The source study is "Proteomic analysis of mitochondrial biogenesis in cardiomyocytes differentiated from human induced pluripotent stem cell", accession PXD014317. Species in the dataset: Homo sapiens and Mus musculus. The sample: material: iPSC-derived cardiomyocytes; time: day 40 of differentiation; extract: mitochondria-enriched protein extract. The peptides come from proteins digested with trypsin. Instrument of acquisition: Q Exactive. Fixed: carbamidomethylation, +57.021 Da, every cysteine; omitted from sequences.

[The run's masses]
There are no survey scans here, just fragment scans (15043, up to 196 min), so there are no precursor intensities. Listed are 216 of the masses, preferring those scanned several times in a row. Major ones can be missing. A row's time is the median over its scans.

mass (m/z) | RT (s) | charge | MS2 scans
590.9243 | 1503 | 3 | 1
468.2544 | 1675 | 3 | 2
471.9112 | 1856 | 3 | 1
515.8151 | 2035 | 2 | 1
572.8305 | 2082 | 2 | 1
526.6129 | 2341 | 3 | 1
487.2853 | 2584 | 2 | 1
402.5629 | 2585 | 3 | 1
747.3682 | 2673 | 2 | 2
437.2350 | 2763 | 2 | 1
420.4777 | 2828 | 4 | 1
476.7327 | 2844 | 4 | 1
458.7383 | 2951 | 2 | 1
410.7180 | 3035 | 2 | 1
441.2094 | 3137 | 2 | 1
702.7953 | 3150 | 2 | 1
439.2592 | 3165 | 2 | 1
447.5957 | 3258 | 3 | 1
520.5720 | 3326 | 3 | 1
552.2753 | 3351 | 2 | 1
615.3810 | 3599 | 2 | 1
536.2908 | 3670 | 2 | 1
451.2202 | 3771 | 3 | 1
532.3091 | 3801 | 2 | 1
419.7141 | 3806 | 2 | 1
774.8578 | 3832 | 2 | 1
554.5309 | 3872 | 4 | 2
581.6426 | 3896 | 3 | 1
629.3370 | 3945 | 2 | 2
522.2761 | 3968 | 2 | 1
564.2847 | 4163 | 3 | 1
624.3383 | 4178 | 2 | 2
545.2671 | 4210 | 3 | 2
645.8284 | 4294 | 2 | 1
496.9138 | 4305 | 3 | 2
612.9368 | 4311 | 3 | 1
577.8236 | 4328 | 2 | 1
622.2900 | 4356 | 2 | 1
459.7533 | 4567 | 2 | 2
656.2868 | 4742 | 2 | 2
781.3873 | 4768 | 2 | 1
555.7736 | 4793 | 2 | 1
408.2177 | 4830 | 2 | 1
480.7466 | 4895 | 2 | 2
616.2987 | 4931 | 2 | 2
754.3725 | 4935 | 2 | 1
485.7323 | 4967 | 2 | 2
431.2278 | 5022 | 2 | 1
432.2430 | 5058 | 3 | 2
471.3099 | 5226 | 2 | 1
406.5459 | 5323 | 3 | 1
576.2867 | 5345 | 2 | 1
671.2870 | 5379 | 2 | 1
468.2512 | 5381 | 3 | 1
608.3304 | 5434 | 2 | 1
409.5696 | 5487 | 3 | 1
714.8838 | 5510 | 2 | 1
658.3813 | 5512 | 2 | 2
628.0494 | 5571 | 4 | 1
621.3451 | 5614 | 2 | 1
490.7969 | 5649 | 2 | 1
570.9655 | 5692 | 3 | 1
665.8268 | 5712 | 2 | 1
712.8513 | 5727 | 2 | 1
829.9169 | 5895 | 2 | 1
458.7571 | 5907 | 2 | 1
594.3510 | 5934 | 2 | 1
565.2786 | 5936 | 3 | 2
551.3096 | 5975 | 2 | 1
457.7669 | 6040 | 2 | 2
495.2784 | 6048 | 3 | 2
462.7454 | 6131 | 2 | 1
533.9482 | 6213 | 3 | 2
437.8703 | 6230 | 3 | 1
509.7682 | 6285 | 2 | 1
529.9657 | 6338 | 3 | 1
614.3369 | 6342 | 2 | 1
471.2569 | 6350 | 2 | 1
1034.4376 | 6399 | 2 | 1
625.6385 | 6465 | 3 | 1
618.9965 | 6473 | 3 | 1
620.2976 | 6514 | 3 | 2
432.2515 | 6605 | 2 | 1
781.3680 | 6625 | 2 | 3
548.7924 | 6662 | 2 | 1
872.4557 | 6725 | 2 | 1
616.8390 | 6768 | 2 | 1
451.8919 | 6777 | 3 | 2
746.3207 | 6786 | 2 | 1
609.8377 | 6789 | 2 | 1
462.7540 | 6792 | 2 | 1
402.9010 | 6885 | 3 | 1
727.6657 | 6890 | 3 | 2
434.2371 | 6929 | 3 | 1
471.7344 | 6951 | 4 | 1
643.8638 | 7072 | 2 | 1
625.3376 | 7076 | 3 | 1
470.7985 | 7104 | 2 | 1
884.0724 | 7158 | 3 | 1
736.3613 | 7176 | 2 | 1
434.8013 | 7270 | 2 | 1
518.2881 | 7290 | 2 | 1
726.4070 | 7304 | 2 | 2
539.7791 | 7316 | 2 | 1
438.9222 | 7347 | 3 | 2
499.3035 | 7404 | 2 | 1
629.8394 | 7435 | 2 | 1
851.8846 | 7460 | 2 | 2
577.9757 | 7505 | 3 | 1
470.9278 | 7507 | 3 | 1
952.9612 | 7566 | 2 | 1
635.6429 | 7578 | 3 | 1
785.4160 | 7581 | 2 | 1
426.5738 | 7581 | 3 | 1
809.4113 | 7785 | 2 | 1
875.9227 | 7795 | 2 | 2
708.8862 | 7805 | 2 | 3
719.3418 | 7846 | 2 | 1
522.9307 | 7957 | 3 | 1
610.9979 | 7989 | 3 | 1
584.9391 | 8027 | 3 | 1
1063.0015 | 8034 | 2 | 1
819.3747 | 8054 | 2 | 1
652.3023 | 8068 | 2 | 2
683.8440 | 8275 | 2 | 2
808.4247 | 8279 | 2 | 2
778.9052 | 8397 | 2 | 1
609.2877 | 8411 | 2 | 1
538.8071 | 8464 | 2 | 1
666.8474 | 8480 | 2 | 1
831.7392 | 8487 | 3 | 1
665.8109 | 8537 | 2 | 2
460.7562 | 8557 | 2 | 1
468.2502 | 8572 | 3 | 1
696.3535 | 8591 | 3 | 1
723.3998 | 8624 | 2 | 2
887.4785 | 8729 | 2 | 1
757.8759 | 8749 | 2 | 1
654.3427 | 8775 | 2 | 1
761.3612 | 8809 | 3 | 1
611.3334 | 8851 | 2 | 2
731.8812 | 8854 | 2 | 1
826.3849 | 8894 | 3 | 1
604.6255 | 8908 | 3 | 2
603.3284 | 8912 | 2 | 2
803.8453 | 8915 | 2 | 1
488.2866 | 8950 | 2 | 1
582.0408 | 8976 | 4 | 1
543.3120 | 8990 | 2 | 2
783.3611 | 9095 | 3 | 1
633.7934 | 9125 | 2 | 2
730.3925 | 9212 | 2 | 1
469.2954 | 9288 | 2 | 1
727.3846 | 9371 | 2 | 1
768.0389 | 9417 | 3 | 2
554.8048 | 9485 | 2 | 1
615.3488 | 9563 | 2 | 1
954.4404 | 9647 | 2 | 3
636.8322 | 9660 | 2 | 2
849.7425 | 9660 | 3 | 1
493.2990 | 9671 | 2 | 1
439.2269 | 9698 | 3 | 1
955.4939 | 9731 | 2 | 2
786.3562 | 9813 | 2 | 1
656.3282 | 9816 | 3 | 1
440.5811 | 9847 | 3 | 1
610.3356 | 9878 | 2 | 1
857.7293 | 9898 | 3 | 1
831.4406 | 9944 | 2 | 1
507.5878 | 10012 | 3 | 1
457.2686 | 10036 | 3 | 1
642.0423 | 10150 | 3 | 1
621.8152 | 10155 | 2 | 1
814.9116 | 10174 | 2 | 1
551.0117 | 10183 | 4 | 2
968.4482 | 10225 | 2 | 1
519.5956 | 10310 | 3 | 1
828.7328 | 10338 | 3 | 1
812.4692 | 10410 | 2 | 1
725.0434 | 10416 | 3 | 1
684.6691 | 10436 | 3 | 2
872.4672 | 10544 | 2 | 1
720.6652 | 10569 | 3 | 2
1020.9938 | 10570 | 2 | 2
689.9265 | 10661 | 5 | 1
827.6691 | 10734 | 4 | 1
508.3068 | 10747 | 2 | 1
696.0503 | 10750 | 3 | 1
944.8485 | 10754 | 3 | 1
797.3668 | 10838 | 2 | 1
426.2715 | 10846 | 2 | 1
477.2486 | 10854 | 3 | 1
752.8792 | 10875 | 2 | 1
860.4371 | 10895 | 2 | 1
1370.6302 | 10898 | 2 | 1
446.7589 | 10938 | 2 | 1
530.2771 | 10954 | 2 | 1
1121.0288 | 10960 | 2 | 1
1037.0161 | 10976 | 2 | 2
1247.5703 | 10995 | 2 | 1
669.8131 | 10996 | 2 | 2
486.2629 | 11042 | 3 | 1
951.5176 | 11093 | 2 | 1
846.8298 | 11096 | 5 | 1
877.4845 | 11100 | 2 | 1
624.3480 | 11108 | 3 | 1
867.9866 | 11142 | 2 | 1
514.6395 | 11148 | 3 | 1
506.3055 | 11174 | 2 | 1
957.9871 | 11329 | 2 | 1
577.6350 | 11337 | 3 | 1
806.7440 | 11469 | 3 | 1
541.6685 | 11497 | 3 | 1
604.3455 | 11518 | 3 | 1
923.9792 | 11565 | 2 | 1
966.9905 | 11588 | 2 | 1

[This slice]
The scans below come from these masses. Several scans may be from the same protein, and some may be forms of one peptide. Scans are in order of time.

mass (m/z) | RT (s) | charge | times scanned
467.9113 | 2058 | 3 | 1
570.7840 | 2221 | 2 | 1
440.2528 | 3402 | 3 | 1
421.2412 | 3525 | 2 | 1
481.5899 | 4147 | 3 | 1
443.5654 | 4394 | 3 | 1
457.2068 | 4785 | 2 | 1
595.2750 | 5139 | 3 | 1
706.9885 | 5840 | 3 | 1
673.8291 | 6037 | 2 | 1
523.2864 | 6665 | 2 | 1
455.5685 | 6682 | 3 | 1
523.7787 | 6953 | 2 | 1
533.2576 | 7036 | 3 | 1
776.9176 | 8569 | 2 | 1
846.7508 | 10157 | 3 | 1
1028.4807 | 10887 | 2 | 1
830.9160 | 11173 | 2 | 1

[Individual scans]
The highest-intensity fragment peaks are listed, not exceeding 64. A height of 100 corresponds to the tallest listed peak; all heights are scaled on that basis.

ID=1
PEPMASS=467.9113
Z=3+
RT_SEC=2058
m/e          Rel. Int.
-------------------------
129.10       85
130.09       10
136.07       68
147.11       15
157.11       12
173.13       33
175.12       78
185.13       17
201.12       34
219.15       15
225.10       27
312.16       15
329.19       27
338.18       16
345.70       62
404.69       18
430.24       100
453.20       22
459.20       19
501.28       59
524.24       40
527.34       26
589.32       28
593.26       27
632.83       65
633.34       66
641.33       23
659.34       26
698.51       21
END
Best hit: HSLASSEYPVRR (99%)
From: Galactokinase (GALK1, P51570)
Peak annotations: 136.07: Imm-Y; 157.11: y1-H2O; 175.12: y1; 225.10: b2; 338.18: b3; 345.70: y5²⁺; 527.34: y4; 589.32: y10²⁺; 632.83: y11²⁺; 633.34: y11²⁺ M+1

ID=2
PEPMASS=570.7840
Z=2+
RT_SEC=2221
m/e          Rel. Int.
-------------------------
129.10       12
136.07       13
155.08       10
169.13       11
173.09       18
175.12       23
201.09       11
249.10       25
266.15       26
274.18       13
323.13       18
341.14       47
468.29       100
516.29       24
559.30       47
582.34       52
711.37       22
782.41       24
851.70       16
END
Best hit: EASAAENPPVR (99%)
From: Laminin subunit alpha-1 (Lama1, P19137, Mus musculus)
Peak annotations: 173.09: a2; 175.12: y1; 201.09: b2; 274.18: y2; 341.14: b4-H2O; 468.29: y4; 582.34: y5; 711.37: y6; 782.41: y7

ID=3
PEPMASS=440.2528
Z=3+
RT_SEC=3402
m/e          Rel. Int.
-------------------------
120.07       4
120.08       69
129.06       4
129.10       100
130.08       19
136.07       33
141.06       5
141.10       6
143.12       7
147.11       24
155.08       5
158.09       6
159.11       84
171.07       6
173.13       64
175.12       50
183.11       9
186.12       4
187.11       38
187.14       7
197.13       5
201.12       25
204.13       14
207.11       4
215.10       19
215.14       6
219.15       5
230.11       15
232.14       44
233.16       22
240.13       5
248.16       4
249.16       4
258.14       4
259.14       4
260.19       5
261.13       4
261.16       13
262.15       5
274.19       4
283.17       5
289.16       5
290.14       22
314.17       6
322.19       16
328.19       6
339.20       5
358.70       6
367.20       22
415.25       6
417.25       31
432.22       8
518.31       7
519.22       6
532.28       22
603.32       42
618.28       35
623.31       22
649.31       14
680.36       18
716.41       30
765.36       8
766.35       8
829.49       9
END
Best hit: GIFREIWKNR (60%)
From: Pleckstrin homology domain-containing family O member 1 (PLEKHO1, Q53GL0), if the peptide is right
Peak annotations: 120.08: Imm-F; 143.12: a2; 158.09: y1-NH3; 175.12: y1; 289.16: y2; 358.70: b6²⁺; 417.25: y3; 603.32: b5; 716.41: b6

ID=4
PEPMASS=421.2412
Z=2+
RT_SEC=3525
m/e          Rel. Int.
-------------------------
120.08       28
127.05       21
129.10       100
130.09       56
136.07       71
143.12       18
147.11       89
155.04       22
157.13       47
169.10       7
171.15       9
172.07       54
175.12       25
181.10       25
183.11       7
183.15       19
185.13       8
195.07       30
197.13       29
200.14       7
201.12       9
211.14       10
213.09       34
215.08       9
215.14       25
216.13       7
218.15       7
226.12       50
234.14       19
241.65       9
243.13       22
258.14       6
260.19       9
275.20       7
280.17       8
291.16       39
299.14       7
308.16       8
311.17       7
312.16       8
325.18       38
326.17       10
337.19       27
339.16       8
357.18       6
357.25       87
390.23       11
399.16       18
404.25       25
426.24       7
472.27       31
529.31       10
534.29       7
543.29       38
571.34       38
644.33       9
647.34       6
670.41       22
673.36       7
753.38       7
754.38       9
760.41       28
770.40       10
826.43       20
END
Best hit: NGVDVLPK (85%)
From: Ral GTPase-activating protein subunit alpha-2 (RALGAPA2, Q2PPJ7)
Peak annotations: 129.10: y1-H2O; 130.09: y1-NH3; 147.11: y1; 155.04: b2-NH3; 172.07: b2; 357.25: y3; 571.34: y5; 670.41: y6

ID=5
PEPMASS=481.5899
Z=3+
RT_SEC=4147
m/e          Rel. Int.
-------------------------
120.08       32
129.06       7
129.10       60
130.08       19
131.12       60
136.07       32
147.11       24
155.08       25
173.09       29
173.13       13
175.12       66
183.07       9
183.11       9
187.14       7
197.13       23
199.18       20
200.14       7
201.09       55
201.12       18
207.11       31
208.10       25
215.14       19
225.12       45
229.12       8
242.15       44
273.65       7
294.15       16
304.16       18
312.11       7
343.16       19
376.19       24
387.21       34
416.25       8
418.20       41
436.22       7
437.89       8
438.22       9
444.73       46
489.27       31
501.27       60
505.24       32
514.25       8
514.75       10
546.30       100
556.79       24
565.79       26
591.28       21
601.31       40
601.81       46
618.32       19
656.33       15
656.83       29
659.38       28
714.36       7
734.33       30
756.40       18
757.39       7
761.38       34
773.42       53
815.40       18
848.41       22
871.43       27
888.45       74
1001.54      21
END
Best hit: LQAEIDNIKNQ[Deamidated]R (95%)
From: Keratin, type II cytoskeletal 7 (KRT7, P08729) (or a close relative)
Peak annotations: 173.09: internal AE-CO; 175.12: y1; 183.07: internal AE-H2O; 201.09: internal AE; 201.12: internal ID-CO; 225.12: b2-NH3; 229.12: internal ID; 242.15: b2; 273.65: y4²⁺; 304.16: y2; 343.16: internal IDN; 387.21: y6²⁺; 418.20: y3; 436.22: y7-NH3²⁺; 444.73: y7²⁺; 501.27: y8²⁺; 546.30: y4; 556.79: y9-H2O²⁺; 565.79: y9²⁺; 601.31: y10²⁺; 601.81: y10²⁺ M+1; 656.33: y11-H2O²⁺; 656.83: y11-NH3²⁺; 659.38: y5; 756.40: y6-NH3; 773.42: y6; 871.43: y7-NH3; 888.45: y7; 1001.54: y8

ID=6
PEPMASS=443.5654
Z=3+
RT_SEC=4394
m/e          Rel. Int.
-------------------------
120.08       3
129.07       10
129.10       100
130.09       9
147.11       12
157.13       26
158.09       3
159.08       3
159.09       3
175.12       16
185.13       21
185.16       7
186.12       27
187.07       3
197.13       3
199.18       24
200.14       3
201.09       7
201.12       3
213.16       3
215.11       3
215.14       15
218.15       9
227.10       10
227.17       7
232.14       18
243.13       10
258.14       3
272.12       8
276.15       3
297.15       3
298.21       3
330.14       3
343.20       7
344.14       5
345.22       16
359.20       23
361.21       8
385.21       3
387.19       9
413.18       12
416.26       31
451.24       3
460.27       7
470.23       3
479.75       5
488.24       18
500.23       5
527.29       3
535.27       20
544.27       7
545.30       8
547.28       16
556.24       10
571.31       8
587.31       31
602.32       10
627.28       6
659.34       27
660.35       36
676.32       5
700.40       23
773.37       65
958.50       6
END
Best hit: VNVEEVGGEALGR (90%)
Peak annotations: 158.09: y1-NH3; 175.12: y1; 186.12: a2; 215.11: y2-NH3; 232.14: y2; 345.22: y3; 416.26: y4; 500.23: y10-NH3²⁺; 527.29: y5-H2O; 545.30: y5; 602.32: y6; 659.34: y7

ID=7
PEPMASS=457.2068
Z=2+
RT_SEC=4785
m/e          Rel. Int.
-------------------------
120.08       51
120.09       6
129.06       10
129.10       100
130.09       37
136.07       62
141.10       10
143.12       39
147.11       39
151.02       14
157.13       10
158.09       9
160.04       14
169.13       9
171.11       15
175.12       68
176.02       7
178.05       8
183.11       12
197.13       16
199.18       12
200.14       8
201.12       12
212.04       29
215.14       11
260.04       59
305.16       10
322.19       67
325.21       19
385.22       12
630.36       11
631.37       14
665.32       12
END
Best hit: unidentified

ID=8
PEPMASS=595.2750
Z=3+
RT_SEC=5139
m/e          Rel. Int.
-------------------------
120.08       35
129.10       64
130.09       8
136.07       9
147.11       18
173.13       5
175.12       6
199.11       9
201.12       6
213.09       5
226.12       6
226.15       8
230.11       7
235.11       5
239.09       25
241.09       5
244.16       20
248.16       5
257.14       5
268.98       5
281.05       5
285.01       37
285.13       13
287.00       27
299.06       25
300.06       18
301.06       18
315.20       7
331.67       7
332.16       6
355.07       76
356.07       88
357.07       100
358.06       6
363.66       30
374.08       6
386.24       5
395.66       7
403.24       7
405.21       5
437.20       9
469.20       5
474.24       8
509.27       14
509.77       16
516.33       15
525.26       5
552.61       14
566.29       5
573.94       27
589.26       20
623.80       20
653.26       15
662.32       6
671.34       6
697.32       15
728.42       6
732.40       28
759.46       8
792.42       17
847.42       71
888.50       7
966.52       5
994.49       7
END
Best hit: RVFITDDFHDM[Oxidation]M[Oxidation]PK (99%)
From: Endoplasmin (HSP90B1, P14625)
Peak annotations: 120.08: b2-NH3²⁺; 129.10: y1-H2O; 130.09: y1-NH3; 147.11: y1; 226.15: y2-H2O; 244.16: y2; 363.66: y6-CH4SO²⁺; 395.66: y6²⁺; 403.24: b3; 437.20: y7-CH4SO²⁺; 469.20: y7²⁺; 474.24: y4-CH4SO; 516.33: b4; 566.29: b9²⁺; 573.94: p-CH4SO³⁺; 589.26: p-H2O³⁺; 623.80: b10²⁺; 653.26: y5; 697.32: b11²⁺; 732.40: b6; 847.42: b7; 994.49: b8

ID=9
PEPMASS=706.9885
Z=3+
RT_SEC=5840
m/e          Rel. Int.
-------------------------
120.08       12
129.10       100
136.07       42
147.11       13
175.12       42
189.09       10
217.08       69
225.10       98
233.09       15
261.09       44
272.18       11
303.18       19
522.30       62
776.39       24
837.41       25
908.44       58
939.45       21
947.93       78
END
Best hit: HSPTEDEESAKAEADAYIR (90%)
From: Microtubule-associated protein 1B (MAP1B, P46821)
Peak annotations: 136.07: Imm-Y; 175.12: y1; 189.09: internal ES-CO; 217.08: internal ES; 225.10: b2; 522.30: y4; 837.41: y7; 908.44: y8; 947.93: y17²⁺

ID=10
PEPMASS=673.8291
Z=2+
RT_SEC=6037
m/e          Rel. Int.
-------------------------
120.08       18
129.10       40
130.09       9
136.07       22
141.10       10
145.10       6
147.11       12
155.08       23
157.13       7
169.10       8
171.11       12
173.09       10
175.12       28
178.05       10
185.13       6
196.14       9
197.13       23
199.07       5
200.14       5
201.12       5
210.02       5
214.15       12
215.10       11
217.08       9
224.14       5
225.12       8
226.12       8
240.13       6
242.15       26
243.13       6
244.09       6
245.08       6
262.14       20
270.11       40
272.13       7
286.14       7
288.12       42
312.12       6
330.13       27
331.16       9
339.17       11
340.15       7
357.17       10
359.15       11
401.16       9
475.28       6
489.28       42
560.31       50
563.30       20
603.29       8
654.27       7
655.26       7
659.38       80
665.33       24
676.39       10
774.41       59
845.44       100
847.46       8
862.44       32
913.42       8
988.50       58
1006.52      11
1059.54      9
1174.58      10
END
Best hit: ATDAE[Methyl]ADVASLNR (90%)
From: Tropomyosin alpha-1 chain (TPM1, P09493) (or a close relative)
Peak annotations: 145.10: a2; 155.08: b2-H2O; 171.11: internal VA; 173.09: b2; 175.12: y1; 199.07: internal TD-H2O; 201.12: internal SL; 215.10: internal AE[Methyl]; 217.08: internal TD; 270.11: b3-H2O; 272.13: y2-NH3; 286.14: internal AE[Methyl]A; 288.12: b3; 312.12: internal DAE[Methyl]-H2O; 330.13: internal DAE[Methyl]; 331.16: a4; 357.17: internal ADVA; 359.15: b4; 401.16: internal DAE[Methyl]A; 489.28: y4; 560.31: y5; 659.38: y6; 774.41: y7; 845.44: y8; 988.50: y9; 1059.54: y10; 1174.58: y11

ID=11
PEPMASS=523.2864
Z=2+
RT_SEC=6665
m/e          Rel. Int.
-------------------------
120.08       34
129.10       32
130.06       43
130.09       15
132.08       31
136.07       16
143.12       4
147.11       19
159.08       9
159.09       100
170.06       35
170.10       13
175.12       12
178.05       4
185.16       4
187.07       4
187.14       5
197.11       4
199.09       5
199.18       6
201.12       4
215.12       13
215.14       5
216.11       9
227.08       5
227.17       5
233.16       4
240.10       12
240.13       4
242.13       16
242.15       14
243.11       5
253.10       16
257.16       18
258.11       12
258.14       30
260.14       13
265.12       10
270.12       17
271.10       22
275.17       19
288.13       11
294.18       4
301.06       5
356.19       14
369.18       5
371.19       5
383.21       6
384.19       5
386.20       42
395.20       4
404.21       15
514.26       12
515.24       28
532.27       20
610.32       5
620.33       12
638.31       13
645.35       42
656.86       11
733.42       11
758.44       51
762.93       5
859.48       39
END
Best hit: WTLLQEQK (99%)
From: Keratin, type II cytoskeletal 7 (KRT7, P08729) (or a close relative)
Peak annotations: 129.10: y1-H2O; 130.09: y1-NH3; 147.11: y1; 159.09: Imm-W; 187.14: internal TL-CO; 199.18: internal LL-CO; 215.14: internal TL; 227.17: internal LL; 240.10: internal QE-H2O; 242.15: internal LQ; 257.16: y2-H2O; 258.11: internal QE; 258.14: y2-NH3; 260.14: a2; 270.12: b2-H2O; 275.17: y2; 288.13: b2; 383.21: b3-H2O; 386.20: y3-H2O; 404.21: y3; 514.26: y4-H2O; 515.24: y4-NH3; 532.27: y4; 645.35: y5; 758.44: y6; 859.48: y7

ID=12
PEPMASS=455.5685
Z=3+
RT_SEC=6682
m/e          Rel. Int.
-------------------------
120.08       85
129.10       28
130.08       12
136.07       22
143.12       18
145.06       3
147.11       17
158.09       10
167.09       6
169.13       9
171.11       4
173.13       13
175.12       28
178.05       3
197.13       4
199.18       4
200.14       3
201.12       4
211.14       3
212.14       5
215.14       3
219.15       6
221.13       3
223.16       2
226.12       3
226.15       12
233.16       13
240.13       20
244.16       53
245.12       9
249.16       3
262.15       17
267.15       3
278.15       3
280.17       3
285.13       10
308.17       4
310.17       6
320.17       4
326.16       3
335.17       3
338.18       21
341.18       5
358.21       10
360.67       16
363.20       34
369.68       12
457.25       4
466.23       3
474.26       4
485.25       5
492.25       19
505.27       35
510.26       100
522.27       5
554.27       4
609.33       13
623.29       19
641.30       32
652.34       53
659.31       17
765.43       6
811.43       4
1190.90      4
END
Best hit: SIHFSSPVFTSR (99%)
From: Keratin, type II cytoskeletal 7 (KRT7, P08729) (or a close relative)
Peak annotations: 120.08: Imm-F; 158.09: y1-NH3; 169.13: internal PV-CO; 173.13: a2; 175.12: y1; 197.13: internal PV; 201.12: b2; 245.12: y2-NH3; 262.15: y2; 285.13: internal HF; 320.17: b3-H2O; 338.18: b3; 363.20: y3; 369.68: b7-H2O²⁺; 457.25: a4; 485.25: b4; 492.25: y4-H2O; 510.26: y4; 554.27: b5-H2O; 609.33: y5; 641.30: b6-H2O; 659.31: b6

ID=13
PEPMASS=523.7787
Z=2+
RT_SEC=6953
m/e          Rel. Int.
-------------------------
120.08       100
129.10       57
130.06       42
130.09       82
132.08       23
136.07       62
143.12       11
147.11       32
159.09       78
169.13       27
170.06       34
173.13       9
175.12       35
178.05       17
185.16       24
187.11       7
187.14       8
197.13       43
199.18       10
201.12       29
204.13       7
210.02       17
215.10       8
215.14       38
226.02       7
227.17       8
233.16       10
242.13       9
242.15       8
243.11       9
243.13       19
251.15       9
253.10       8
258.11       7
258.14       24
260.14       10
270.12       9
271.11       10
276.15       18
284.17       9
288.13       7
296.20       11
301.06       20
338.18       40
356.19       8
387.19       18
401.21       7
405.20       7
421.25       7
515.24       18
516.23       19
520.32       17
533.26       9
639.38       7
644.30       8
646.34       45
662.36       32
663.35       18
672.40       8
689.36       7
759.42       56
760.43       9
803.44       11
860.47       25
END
Against scan 11, this peptide measures about 0.98 Da heavier. The peaks in common include scan 11's b2 and y1. Shifted by that mass: scan 11's y2 to 276.15, y3 to 405.20, y4 to 533.26, y5 to 646.34, y6 to 759.42.
Best hit: WTLLQEQ[Deamidated]K (99%)
From: Keratin, type II cytoskeletal 7 (KRT7, P08729) (or a close relative)
Peak annotations: 129.10: y1-H2O; 130.09: y1-NH3; 147.11: y1; 159.09: Imm-W; 258.14: y2-H2O; 260.14: a2; 270.12: b2-H2O; 276.15: y2; 288.13: b2; 387.19: y3-H2O; 401.21: b3; 405.20: y3; 515.24: y4-H2O; 516.23: y4-NH3; 533.26: y4; 646.34: y5; 759.42: y6; 860.47: y7

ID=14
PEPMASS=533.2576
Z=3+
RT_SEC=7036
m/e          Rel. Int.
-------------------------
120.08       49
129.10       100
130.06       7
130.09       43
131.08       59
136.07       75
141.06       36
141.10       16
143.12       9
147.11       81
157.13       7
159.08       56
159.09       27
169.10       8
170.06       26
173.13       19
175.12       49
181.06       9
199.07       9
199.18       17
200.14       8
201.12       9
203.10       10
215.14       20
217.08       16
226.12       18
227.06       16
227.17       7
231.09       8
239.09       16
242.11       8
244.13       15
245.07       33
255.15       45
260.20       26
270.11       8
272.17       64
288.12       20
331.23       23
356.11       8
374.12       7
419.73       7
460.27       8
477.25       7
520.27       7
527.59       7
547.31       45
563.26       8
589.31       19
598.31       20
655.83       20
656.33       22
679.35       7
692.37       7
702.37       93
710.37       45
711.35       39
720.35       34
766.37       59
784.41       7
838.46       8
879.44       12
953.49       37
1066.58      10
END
Best hit: GTEDELDKYSEALK (99%)
From: Tropomyosin alpha-1 chain (TPM1, P09493) (or a close relative)
Peak annotations: 129.10: y1-H2O; 130.09: y1-NH3; 131.08: a2; 136.07: Imm-Y; 141.06: b2-H2O; 147.11: y1; 159.08: b2; 199.07: internal SE-H2O; 203.10: internal TE-CO; 217.08: internal SE; 227.06: internal ED-H2O; 231.09: internal TE; 244.13: internal DK; 245.07: internal ED; 260.20: y2; 270.11: b3-H2O; 288.12: b3; 331.23: y3; 356.11: internal EDE-H2O; 374.12: internal EDE; 419.73: y7²⁺; 460.27: y4; 477.25: y8²⁺; 520.27: internal LDKY; 547.31: y5; 589.31: y10-H2O²⁺; 598.31: y10²⁺; 655.83: y11²⁺; 656.33: y11²⁺ M+1; 692.37: y6-H2O; 710.37: y6; 711.35: y12-H2O²⁺; 720.35: y12²⁺; 838.46: y7; 953.49: y8; 1066.58: y9

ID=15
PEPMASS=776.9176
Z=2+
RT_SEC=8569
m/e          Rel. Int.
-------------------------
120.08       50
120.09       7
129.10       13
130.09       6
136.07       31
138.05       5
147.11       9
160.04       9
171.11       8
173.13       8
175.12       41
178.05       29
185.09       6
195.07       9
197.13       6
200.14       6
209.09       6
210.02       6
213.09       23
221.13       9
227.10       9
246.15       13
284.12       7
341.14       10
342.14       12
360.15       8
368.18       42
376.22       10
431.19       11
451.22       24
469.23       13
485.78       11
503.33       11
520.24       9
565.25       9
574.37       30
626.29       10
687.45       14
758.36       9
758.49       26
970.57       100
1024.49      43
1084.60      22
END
Best hit: none found

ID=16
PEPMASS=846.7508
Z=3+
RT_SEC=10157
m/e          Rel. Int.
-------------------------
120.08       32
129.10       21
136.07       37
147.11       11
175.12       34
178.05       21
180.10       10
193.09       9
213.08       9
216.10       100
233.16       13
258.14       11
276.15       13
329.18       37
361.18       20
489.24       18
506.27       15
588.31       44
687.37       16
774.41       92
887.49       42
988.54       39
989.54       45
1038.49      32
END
Best hit: SQVFSTAADGQTQVEIKVCQGER (45%)
From: Stress-70 protein, mitochondrial (HSPA9, P38646), if the peptide is right
Peak annotations: 120.08: Imm-F; 175.12: y1; 216.10: b2; 329.18: internal TQV; 361.18: y3; 489.24: y4

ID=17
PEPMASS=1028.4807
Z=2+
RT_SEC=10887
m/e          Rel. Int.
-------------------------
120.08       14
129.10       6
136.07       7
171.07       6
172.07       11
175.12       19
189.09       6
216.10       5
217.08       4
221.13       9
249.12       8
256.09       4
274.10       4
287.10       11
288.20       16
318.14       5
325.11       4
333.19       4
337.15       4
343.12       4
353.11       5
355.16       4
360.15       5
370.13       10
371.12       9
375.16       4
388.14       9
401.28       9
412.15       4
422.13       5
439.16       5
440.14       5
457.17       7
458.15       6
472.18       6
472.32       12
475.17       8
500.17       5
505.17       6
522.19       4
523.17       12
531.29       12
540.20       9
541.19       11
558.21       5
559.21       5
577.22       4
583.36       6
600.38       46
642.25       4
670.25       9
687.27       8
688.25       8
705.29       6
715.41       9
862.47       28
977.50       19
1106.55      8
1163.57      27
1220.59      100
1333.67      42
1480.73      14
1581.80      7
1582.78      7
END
Best hit: STNGDTFLGGEDFDQALLR (99%)
From: Stress-70 protein, mitochondrial (HSPA9, P38646)
Peak annotations: 120.08: Imm-F; 171.07: b2-H2O; 172.07: internal NG; 175.12: y1; 189.09: b2; 216.10: internal TN; 217.08: internal DT; 221.13: internal TF-CO; 249.12: internal TF; 256.09: internal GDT-H2O; 274.10: internal GDT; 287.10: internal NGD; 288.20: y2; 343.12: b4-NH3; 360.15: b4; 388.14: internal TNGD; 401.28: y3; 457.17: b5-H2O; 458.15: b5-NH3; 472.32: y4; 475.17: b5; 558.21: b6-H2O; 583.36: y5-NH3; 600.38: y5; 705.29: b7-H2O; 715.41: y6; 862.47: y7; 977.50: y8; 1106.55: y9; 1163.57: y10; 1220.59: y11; 1333.67: y12; 1480.73: y13

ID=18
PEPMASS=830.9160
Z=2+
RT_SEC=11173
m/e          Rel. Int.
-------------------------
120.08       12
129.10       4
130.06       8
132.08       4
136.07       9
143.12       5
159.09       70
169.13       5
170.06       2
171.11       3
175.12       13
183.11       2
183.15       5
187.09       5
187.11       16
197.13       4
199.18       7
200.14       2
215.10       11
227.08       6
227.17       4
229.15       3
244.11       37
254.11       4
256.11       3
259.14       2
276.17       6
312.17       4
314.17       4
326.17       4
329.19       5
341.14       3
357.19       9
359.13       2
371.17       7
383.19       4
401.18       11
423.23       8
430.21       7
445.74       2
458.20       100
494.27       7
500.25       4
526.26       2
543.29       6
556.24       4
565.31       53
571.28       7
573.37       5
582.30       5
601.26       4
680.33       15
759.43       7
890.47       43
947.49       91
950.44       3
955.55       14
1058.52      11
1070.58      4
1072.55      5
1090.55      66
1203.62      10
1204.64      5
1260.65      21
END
Best hit: DVWGIE[Methyl]GPIDAAFTR (90%)
From: Vitronectin (VTN, P04004)
Peak annotations: 120.08: Imm-F; 143.12: internal GI-CO; 159.09: Imm-W; 171.11: internal GI; 175.12: y1; 187.11: a2; 215.10: b2; 244.11: internal WG; 259.14: y2-NH3; 276.17: y2; 314.17: internal GIE[Methyl]; 326.17: internal PID; 357.19: internal WGI; 383.19: internal GPID; 401.18: b3; 423.23: y3; 430.21: a4; 445.74: y8²⁺; 458.20: b4; 494.27: y4; 543.29: a5; 565.31: y5; 571.28: b5; 680.33: y6; 890.47: y8; 947.49: y9; 1090.55: y10; 1203.62: y11; 1260.65: y12

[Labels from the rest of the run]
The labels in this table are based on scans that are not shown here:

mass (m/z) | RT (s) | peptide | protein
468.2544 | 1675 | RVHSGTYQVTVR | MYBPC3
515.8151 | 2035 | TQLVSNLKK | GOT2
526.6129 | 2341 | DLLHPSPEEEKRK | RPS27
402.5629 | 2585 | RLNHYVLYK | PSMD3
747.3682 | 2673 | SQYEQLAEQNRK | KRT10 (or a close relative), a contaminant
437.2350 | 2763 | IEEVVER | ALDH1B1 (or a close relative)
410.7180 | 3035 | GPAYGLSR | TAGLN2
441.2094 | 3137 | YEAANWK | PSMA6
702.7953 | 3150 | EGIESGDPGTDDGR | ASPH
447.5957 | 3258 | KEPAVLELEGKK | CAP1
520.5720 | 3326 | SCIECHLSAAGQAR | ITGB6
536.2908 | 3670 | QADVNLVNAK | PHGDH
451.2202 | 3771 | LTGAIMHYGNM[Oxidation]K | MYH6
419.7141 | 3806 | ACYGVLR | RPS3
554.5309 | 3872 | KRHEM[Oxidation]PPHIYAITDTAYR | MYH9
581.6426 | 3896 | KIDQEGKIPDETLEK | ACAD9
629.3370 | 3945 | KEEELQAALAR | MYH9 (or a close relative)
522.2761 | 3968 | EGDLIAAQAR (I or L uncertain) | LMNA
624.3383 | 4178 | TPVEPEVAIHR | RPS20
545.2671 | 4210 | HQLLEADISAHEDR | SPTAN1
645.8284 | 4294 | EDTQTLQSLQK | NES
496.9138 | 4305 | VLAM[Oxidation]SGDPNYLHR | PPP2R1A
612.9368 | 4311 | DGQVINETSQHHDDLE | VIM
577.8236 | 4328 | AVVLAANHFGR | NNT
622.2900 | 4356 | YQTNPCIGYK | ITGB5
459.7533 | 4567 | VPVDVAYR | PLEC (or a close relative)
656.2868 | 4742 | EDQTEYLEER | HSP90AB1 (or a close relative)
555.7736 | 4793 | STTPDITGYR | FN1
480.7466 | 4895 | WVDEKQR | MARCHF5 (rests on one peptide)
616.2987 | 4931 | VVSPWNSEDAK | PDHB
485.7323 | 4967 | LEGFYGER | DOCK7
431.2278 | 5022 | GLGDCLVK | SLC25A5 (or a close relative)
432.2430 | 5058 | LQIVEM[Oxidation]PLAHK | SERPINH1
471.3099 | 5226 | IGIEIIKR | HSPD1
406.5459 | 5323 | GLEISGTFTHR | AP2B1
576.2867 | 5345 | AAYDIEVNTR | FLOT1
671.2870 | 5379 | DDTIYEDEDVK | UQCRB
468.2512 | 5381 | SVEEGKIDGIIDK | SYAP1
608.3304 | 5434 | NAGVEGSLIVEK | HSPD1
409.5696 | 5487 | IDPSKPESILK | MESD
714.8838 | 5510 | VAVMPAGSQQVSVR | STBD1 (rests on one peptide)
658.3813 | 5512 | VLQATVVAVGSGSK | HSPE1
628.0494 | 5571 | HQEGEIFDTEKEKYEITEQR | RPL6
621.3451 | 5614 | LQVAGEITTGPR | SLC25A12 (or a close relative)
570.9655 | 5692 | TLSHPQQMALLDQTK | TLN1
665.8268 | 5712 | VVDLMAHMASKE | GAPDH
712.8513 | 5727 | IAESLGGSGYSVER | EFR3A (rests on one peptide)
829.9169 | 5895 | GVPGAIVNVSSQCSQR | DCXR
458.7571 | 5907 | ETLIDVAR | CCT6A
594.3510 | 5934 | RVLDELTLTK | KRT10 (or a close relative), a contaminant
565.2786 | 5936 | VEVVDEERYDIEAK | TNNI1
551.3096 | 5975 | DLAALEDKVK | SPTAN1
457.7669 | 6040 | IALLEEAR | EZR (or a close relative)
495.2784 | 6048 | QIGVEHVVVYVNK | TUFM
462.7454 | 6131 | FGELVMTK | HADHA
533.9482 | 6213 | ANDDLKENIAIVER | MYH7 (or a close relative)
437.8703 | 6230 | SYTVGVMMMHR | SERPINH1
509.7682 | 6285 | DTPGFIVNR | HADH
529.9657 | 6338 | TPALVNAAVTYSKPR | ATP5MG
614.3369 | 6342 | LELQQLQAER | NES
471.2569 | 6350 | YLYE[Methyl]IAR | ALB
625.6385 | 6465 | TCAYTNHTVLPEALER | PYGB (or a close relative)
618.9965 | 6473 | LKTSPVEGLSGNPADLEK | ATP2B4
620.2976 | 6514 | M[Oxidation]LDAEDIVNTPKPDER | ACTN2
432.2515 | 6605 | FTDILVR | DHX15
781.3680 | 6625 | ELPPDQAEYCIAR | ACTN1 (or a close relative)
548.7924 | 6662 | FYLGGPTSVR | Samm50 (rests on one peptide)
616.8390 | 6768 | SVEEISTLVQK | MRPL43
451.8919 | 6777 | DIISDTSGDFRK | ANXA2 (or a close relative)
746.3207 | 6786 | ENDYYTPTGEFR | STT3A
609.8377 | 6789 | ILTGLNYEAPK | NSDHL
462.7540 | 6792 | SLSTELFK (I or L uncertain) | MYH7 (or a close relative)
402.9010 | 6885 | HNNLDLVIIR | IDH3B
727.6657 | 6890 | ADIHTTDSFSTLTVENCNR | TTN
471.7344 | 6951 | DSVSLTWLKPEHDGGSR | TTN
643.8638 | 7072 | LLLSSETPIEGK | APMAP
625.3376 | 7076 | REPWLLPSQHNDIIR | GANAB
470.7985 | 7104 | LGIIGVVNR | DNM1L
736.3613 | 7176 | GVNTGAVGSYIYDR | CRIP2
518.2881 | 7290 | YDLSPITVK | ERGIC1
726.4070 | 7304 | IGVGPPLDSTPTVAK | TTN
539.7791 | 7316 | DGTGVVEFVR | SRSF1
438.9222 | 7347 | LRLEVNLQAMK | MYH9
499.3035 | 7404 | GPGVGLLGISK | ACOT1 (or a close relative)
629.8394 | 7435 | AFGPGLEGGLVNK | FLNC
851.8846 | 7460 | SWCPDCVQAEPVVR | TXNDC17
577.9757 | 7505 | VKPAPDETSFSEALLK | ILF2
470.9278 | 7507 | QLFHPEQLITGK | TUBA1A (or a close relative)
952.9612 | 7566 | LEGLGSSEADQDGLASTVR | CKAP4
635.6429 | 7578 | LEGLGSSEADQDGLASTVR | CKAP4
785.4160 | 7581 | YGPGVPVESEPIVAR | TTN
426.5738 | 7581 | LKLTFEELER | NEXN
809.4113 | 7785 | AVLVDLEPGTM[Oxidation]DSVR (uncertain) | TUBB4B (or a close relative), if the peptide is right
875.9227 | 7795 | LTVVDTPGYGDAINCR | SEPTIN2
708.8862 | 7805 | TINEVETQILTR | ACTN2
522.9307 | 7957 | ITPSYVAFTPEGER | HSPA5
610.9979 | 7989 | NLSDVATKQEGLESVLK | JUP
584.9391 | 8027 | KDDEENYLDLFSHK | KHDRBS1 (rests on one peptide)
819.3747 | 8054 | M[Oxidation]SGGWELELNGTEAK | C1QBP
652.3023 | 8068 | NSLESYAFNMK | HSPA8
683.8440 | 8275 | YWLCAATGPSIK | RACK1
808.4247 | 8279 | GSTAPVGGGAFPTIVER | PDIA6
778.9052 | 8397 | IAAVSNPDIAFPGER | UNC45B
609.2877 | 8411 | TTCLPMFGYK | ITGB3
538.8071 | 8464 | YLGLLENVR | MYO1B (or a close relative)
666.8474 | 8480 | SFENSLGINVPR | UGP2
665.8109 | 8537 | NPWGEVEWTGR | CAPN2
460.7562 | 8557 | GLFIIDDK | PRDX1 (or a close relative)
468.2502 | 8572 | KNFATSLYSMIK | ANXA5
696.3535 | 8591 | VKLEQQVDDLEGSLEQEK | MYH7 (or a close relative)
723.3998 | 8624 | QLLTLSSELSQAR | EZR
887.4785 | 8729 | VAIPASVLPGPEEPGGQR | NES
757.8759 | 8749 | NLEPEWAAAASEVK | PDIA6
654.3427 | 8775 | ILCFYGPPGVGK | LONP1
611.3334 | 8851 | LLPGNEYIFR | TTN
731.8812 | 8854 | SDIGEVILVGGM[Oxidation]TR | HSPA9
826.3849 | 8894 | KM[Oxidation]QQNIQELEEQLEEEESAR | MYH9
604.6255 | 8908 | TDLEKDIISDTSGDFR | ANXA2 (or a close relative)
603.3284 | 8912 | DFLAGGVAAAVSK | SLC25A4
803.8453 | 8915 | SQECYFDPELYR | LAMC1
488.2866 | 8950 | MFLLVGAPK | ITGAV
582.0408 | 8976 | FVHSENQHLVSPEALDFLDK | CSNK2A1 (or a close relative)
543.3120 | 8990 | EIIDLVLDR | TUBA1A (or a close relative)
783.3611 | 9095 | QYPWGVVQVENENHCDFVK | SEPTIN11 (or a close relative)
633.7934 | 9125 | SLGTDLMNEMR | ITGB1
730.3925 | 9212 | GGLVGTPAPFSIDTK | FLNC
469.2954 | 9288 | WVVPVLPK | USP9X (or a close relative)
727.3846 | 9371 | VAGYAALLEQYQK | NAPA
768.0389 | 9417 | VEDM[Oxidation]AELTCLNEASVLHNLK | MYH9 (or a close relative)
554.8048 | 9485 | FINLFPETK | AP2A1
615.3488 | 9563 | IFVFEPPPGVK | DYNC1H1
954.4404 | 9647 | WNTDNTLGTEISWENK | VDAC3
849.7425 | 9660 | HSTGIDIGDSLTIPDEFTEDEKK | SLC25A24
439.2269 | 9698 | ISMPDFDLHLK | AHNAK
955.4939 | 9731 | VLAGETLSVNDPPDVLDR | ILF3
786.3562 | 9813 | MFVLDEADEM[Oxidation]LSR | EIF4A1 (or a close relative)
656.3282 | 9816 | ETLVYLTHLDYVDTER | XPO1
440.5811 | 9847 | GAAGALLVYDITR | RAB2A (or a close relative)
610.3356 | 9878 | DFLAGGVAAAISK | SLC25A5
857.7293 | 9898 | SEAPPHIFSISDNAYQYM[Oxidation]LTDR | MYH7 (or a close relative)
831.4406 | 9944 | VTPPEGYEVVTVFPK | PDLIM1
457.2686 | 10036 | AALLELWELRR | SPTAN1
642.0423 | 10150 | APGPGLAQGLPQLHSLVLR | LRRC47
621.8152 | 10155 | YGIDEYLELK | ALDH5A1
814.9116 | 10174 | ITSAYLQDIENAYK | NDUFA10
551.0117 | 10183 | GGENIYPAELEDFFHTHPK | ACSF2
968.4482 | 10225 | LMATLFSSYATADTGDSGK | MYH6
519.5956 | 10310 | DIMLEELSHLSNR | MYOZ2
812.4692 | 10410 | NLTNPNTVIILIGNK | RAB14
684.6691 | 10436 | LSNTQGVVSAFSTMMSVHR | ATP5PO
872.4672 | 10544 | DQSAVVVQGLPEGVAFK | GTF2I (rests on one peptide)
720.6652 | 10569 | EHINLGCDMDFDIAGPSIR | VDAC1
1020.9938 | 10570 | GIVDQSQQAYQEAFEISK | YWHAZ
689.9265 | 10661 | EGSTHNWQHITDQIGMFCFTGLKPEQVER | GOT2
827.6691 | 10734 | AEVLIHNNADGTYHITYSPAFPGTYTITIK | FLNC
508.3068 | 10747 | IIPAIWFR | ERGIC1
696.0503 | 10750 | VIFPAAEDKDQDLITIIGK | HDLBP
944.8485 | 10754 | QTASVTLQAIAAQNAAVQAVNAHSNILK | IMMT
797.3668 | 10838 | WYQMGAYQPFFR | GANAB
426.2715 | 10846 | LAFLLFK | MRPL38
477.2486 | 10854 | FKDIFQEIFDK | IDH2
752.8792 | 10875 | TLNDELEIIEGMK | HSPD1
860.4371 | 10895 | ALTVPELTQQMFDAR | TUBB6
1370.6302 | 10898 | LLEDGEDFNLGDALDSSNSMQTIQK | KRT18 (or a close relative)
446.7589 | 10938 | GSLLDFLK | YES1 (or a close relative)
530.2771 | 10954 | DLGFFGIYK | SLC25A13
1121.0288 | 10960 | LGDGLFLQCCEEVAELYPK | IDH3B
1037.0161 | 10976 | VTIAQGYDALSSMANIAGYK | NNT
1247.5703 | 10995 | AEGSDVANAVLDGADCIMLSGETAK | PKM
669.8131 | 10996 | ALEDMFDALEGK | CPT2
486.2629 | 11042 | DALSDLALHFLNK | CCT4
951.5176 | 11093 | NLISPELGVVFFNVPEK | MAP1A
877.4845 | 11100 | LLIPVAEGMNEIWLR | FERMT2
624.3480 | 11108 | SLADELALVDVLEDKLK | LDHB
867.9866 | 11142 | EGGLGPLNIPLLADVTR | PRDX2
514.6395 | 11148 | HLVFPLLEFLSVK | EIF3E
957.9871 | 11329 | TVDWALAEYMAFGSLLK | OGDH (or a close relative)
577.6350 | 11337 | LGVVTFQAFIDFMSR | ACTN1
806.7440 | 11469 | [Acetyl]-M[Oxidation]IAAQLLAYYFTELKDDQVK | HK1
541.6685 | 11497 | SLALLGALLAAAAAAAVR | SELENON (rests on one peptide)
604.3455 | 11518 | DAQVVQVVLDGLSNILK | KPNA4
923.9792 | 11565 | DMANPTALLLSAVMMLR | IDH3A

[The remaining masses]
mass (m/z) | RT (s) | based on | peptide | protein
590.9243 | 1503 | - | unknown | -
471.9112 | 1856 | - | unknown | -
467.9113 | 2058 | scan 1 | HSLASSEYPVRR | GALK1
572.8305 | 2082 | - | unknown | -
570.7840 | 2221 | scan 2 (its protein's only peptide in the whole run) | EASAAENPPVR | Lama1 (rests on one peptide)
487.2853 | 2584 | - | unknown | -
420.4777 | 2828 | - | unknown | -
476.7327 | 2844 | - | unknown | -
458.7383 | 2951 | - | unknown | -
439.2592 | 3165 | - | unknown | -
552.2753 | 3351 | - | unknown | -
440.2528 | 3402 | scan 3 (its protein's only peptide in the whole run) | GIFREIWKNR (uncertain) | PLEKHO1, if the peptide is right (rests on one peptide)
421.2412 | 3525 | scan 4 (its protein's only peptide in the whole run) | NGVDVLPK | RALGAPA2 (rests on one peptide)
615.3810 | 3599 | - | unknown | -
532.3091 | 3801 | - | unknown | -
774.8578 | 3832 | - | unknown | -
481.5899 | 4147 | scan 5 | LQAEIDNIKNQ[Deamidated]R | KRT7 (or a close relative)
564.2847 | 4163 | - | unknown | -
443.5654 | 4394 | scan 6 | VNVEEVGGEALGR | -
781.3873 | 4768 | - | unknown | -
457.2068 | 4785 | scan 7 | unknown | -
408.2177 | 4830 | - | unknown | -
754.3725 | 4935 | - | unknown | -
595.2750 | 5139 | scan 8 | RVFITDDFHDM[Oxidation]M[Oxidation]PK | HSP90B1
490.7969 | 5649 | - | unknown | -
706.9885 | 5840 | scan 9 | HSPTEDEESAKAEADAYIR | MAP1B
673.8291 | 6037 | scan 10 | ATDAE[Methyl]ADVASLNR | TPM1 (or a close relative)
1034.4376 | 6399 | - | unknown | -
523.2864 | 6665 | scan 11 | WTLLQEQK | KRT7 (or a close relative)
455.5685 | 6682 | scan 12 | SIHFSSPVFTSR | KRT7 (or a close relative)
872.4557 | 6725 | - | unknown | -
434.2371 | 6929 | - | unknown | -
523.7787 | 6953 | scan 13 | WTLLQEQ[Deamidated]K | KRT7 (or a close relative)
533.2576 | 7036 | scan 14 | GTEDELDKYSEALK | TPM1 (or a close relative)
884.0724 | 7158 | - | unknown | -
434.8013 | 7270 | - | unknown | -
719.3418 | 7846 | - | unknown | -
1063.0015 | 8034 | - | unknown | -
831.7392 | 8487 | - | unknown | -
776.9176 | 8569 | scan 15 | unknown | -
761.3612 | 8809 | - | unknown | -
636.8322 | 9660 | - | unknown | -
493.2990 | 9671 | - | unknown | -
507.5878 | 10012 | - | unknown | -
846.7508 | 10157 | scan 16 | SQVFSTAADGQTQVEIKVCQGER (only a guess) | HSPA9, if the peptide is right
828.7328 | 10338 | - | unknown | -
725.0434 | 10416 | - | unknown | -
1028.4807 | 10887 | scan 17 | STNGDTFLGGEDFDQALLR | HSPA9
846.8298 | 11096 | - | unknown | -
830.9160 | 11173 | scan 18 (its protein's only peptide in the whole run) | DVWGIE[Methyl]GPIDAAFTR | VTN (rests on one peptide)
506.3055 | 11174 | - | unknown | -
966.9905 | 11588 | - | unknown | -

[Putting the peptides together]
- Scans 5, 11, 12 and 13: 3 peptides of Keratin, type II cytoskeletal 7 (KRT7, P08729). These scans cover residues 2-13, 123-130 and 318-329 of its 469 residues.
- Scans 10 and 14: 2 peptides of Tropomyosin alpha-1 chain (TPM1, P09493). These scans cover residues 52-65 and 78-90 of its 284 residues. Each could also come from a close relative.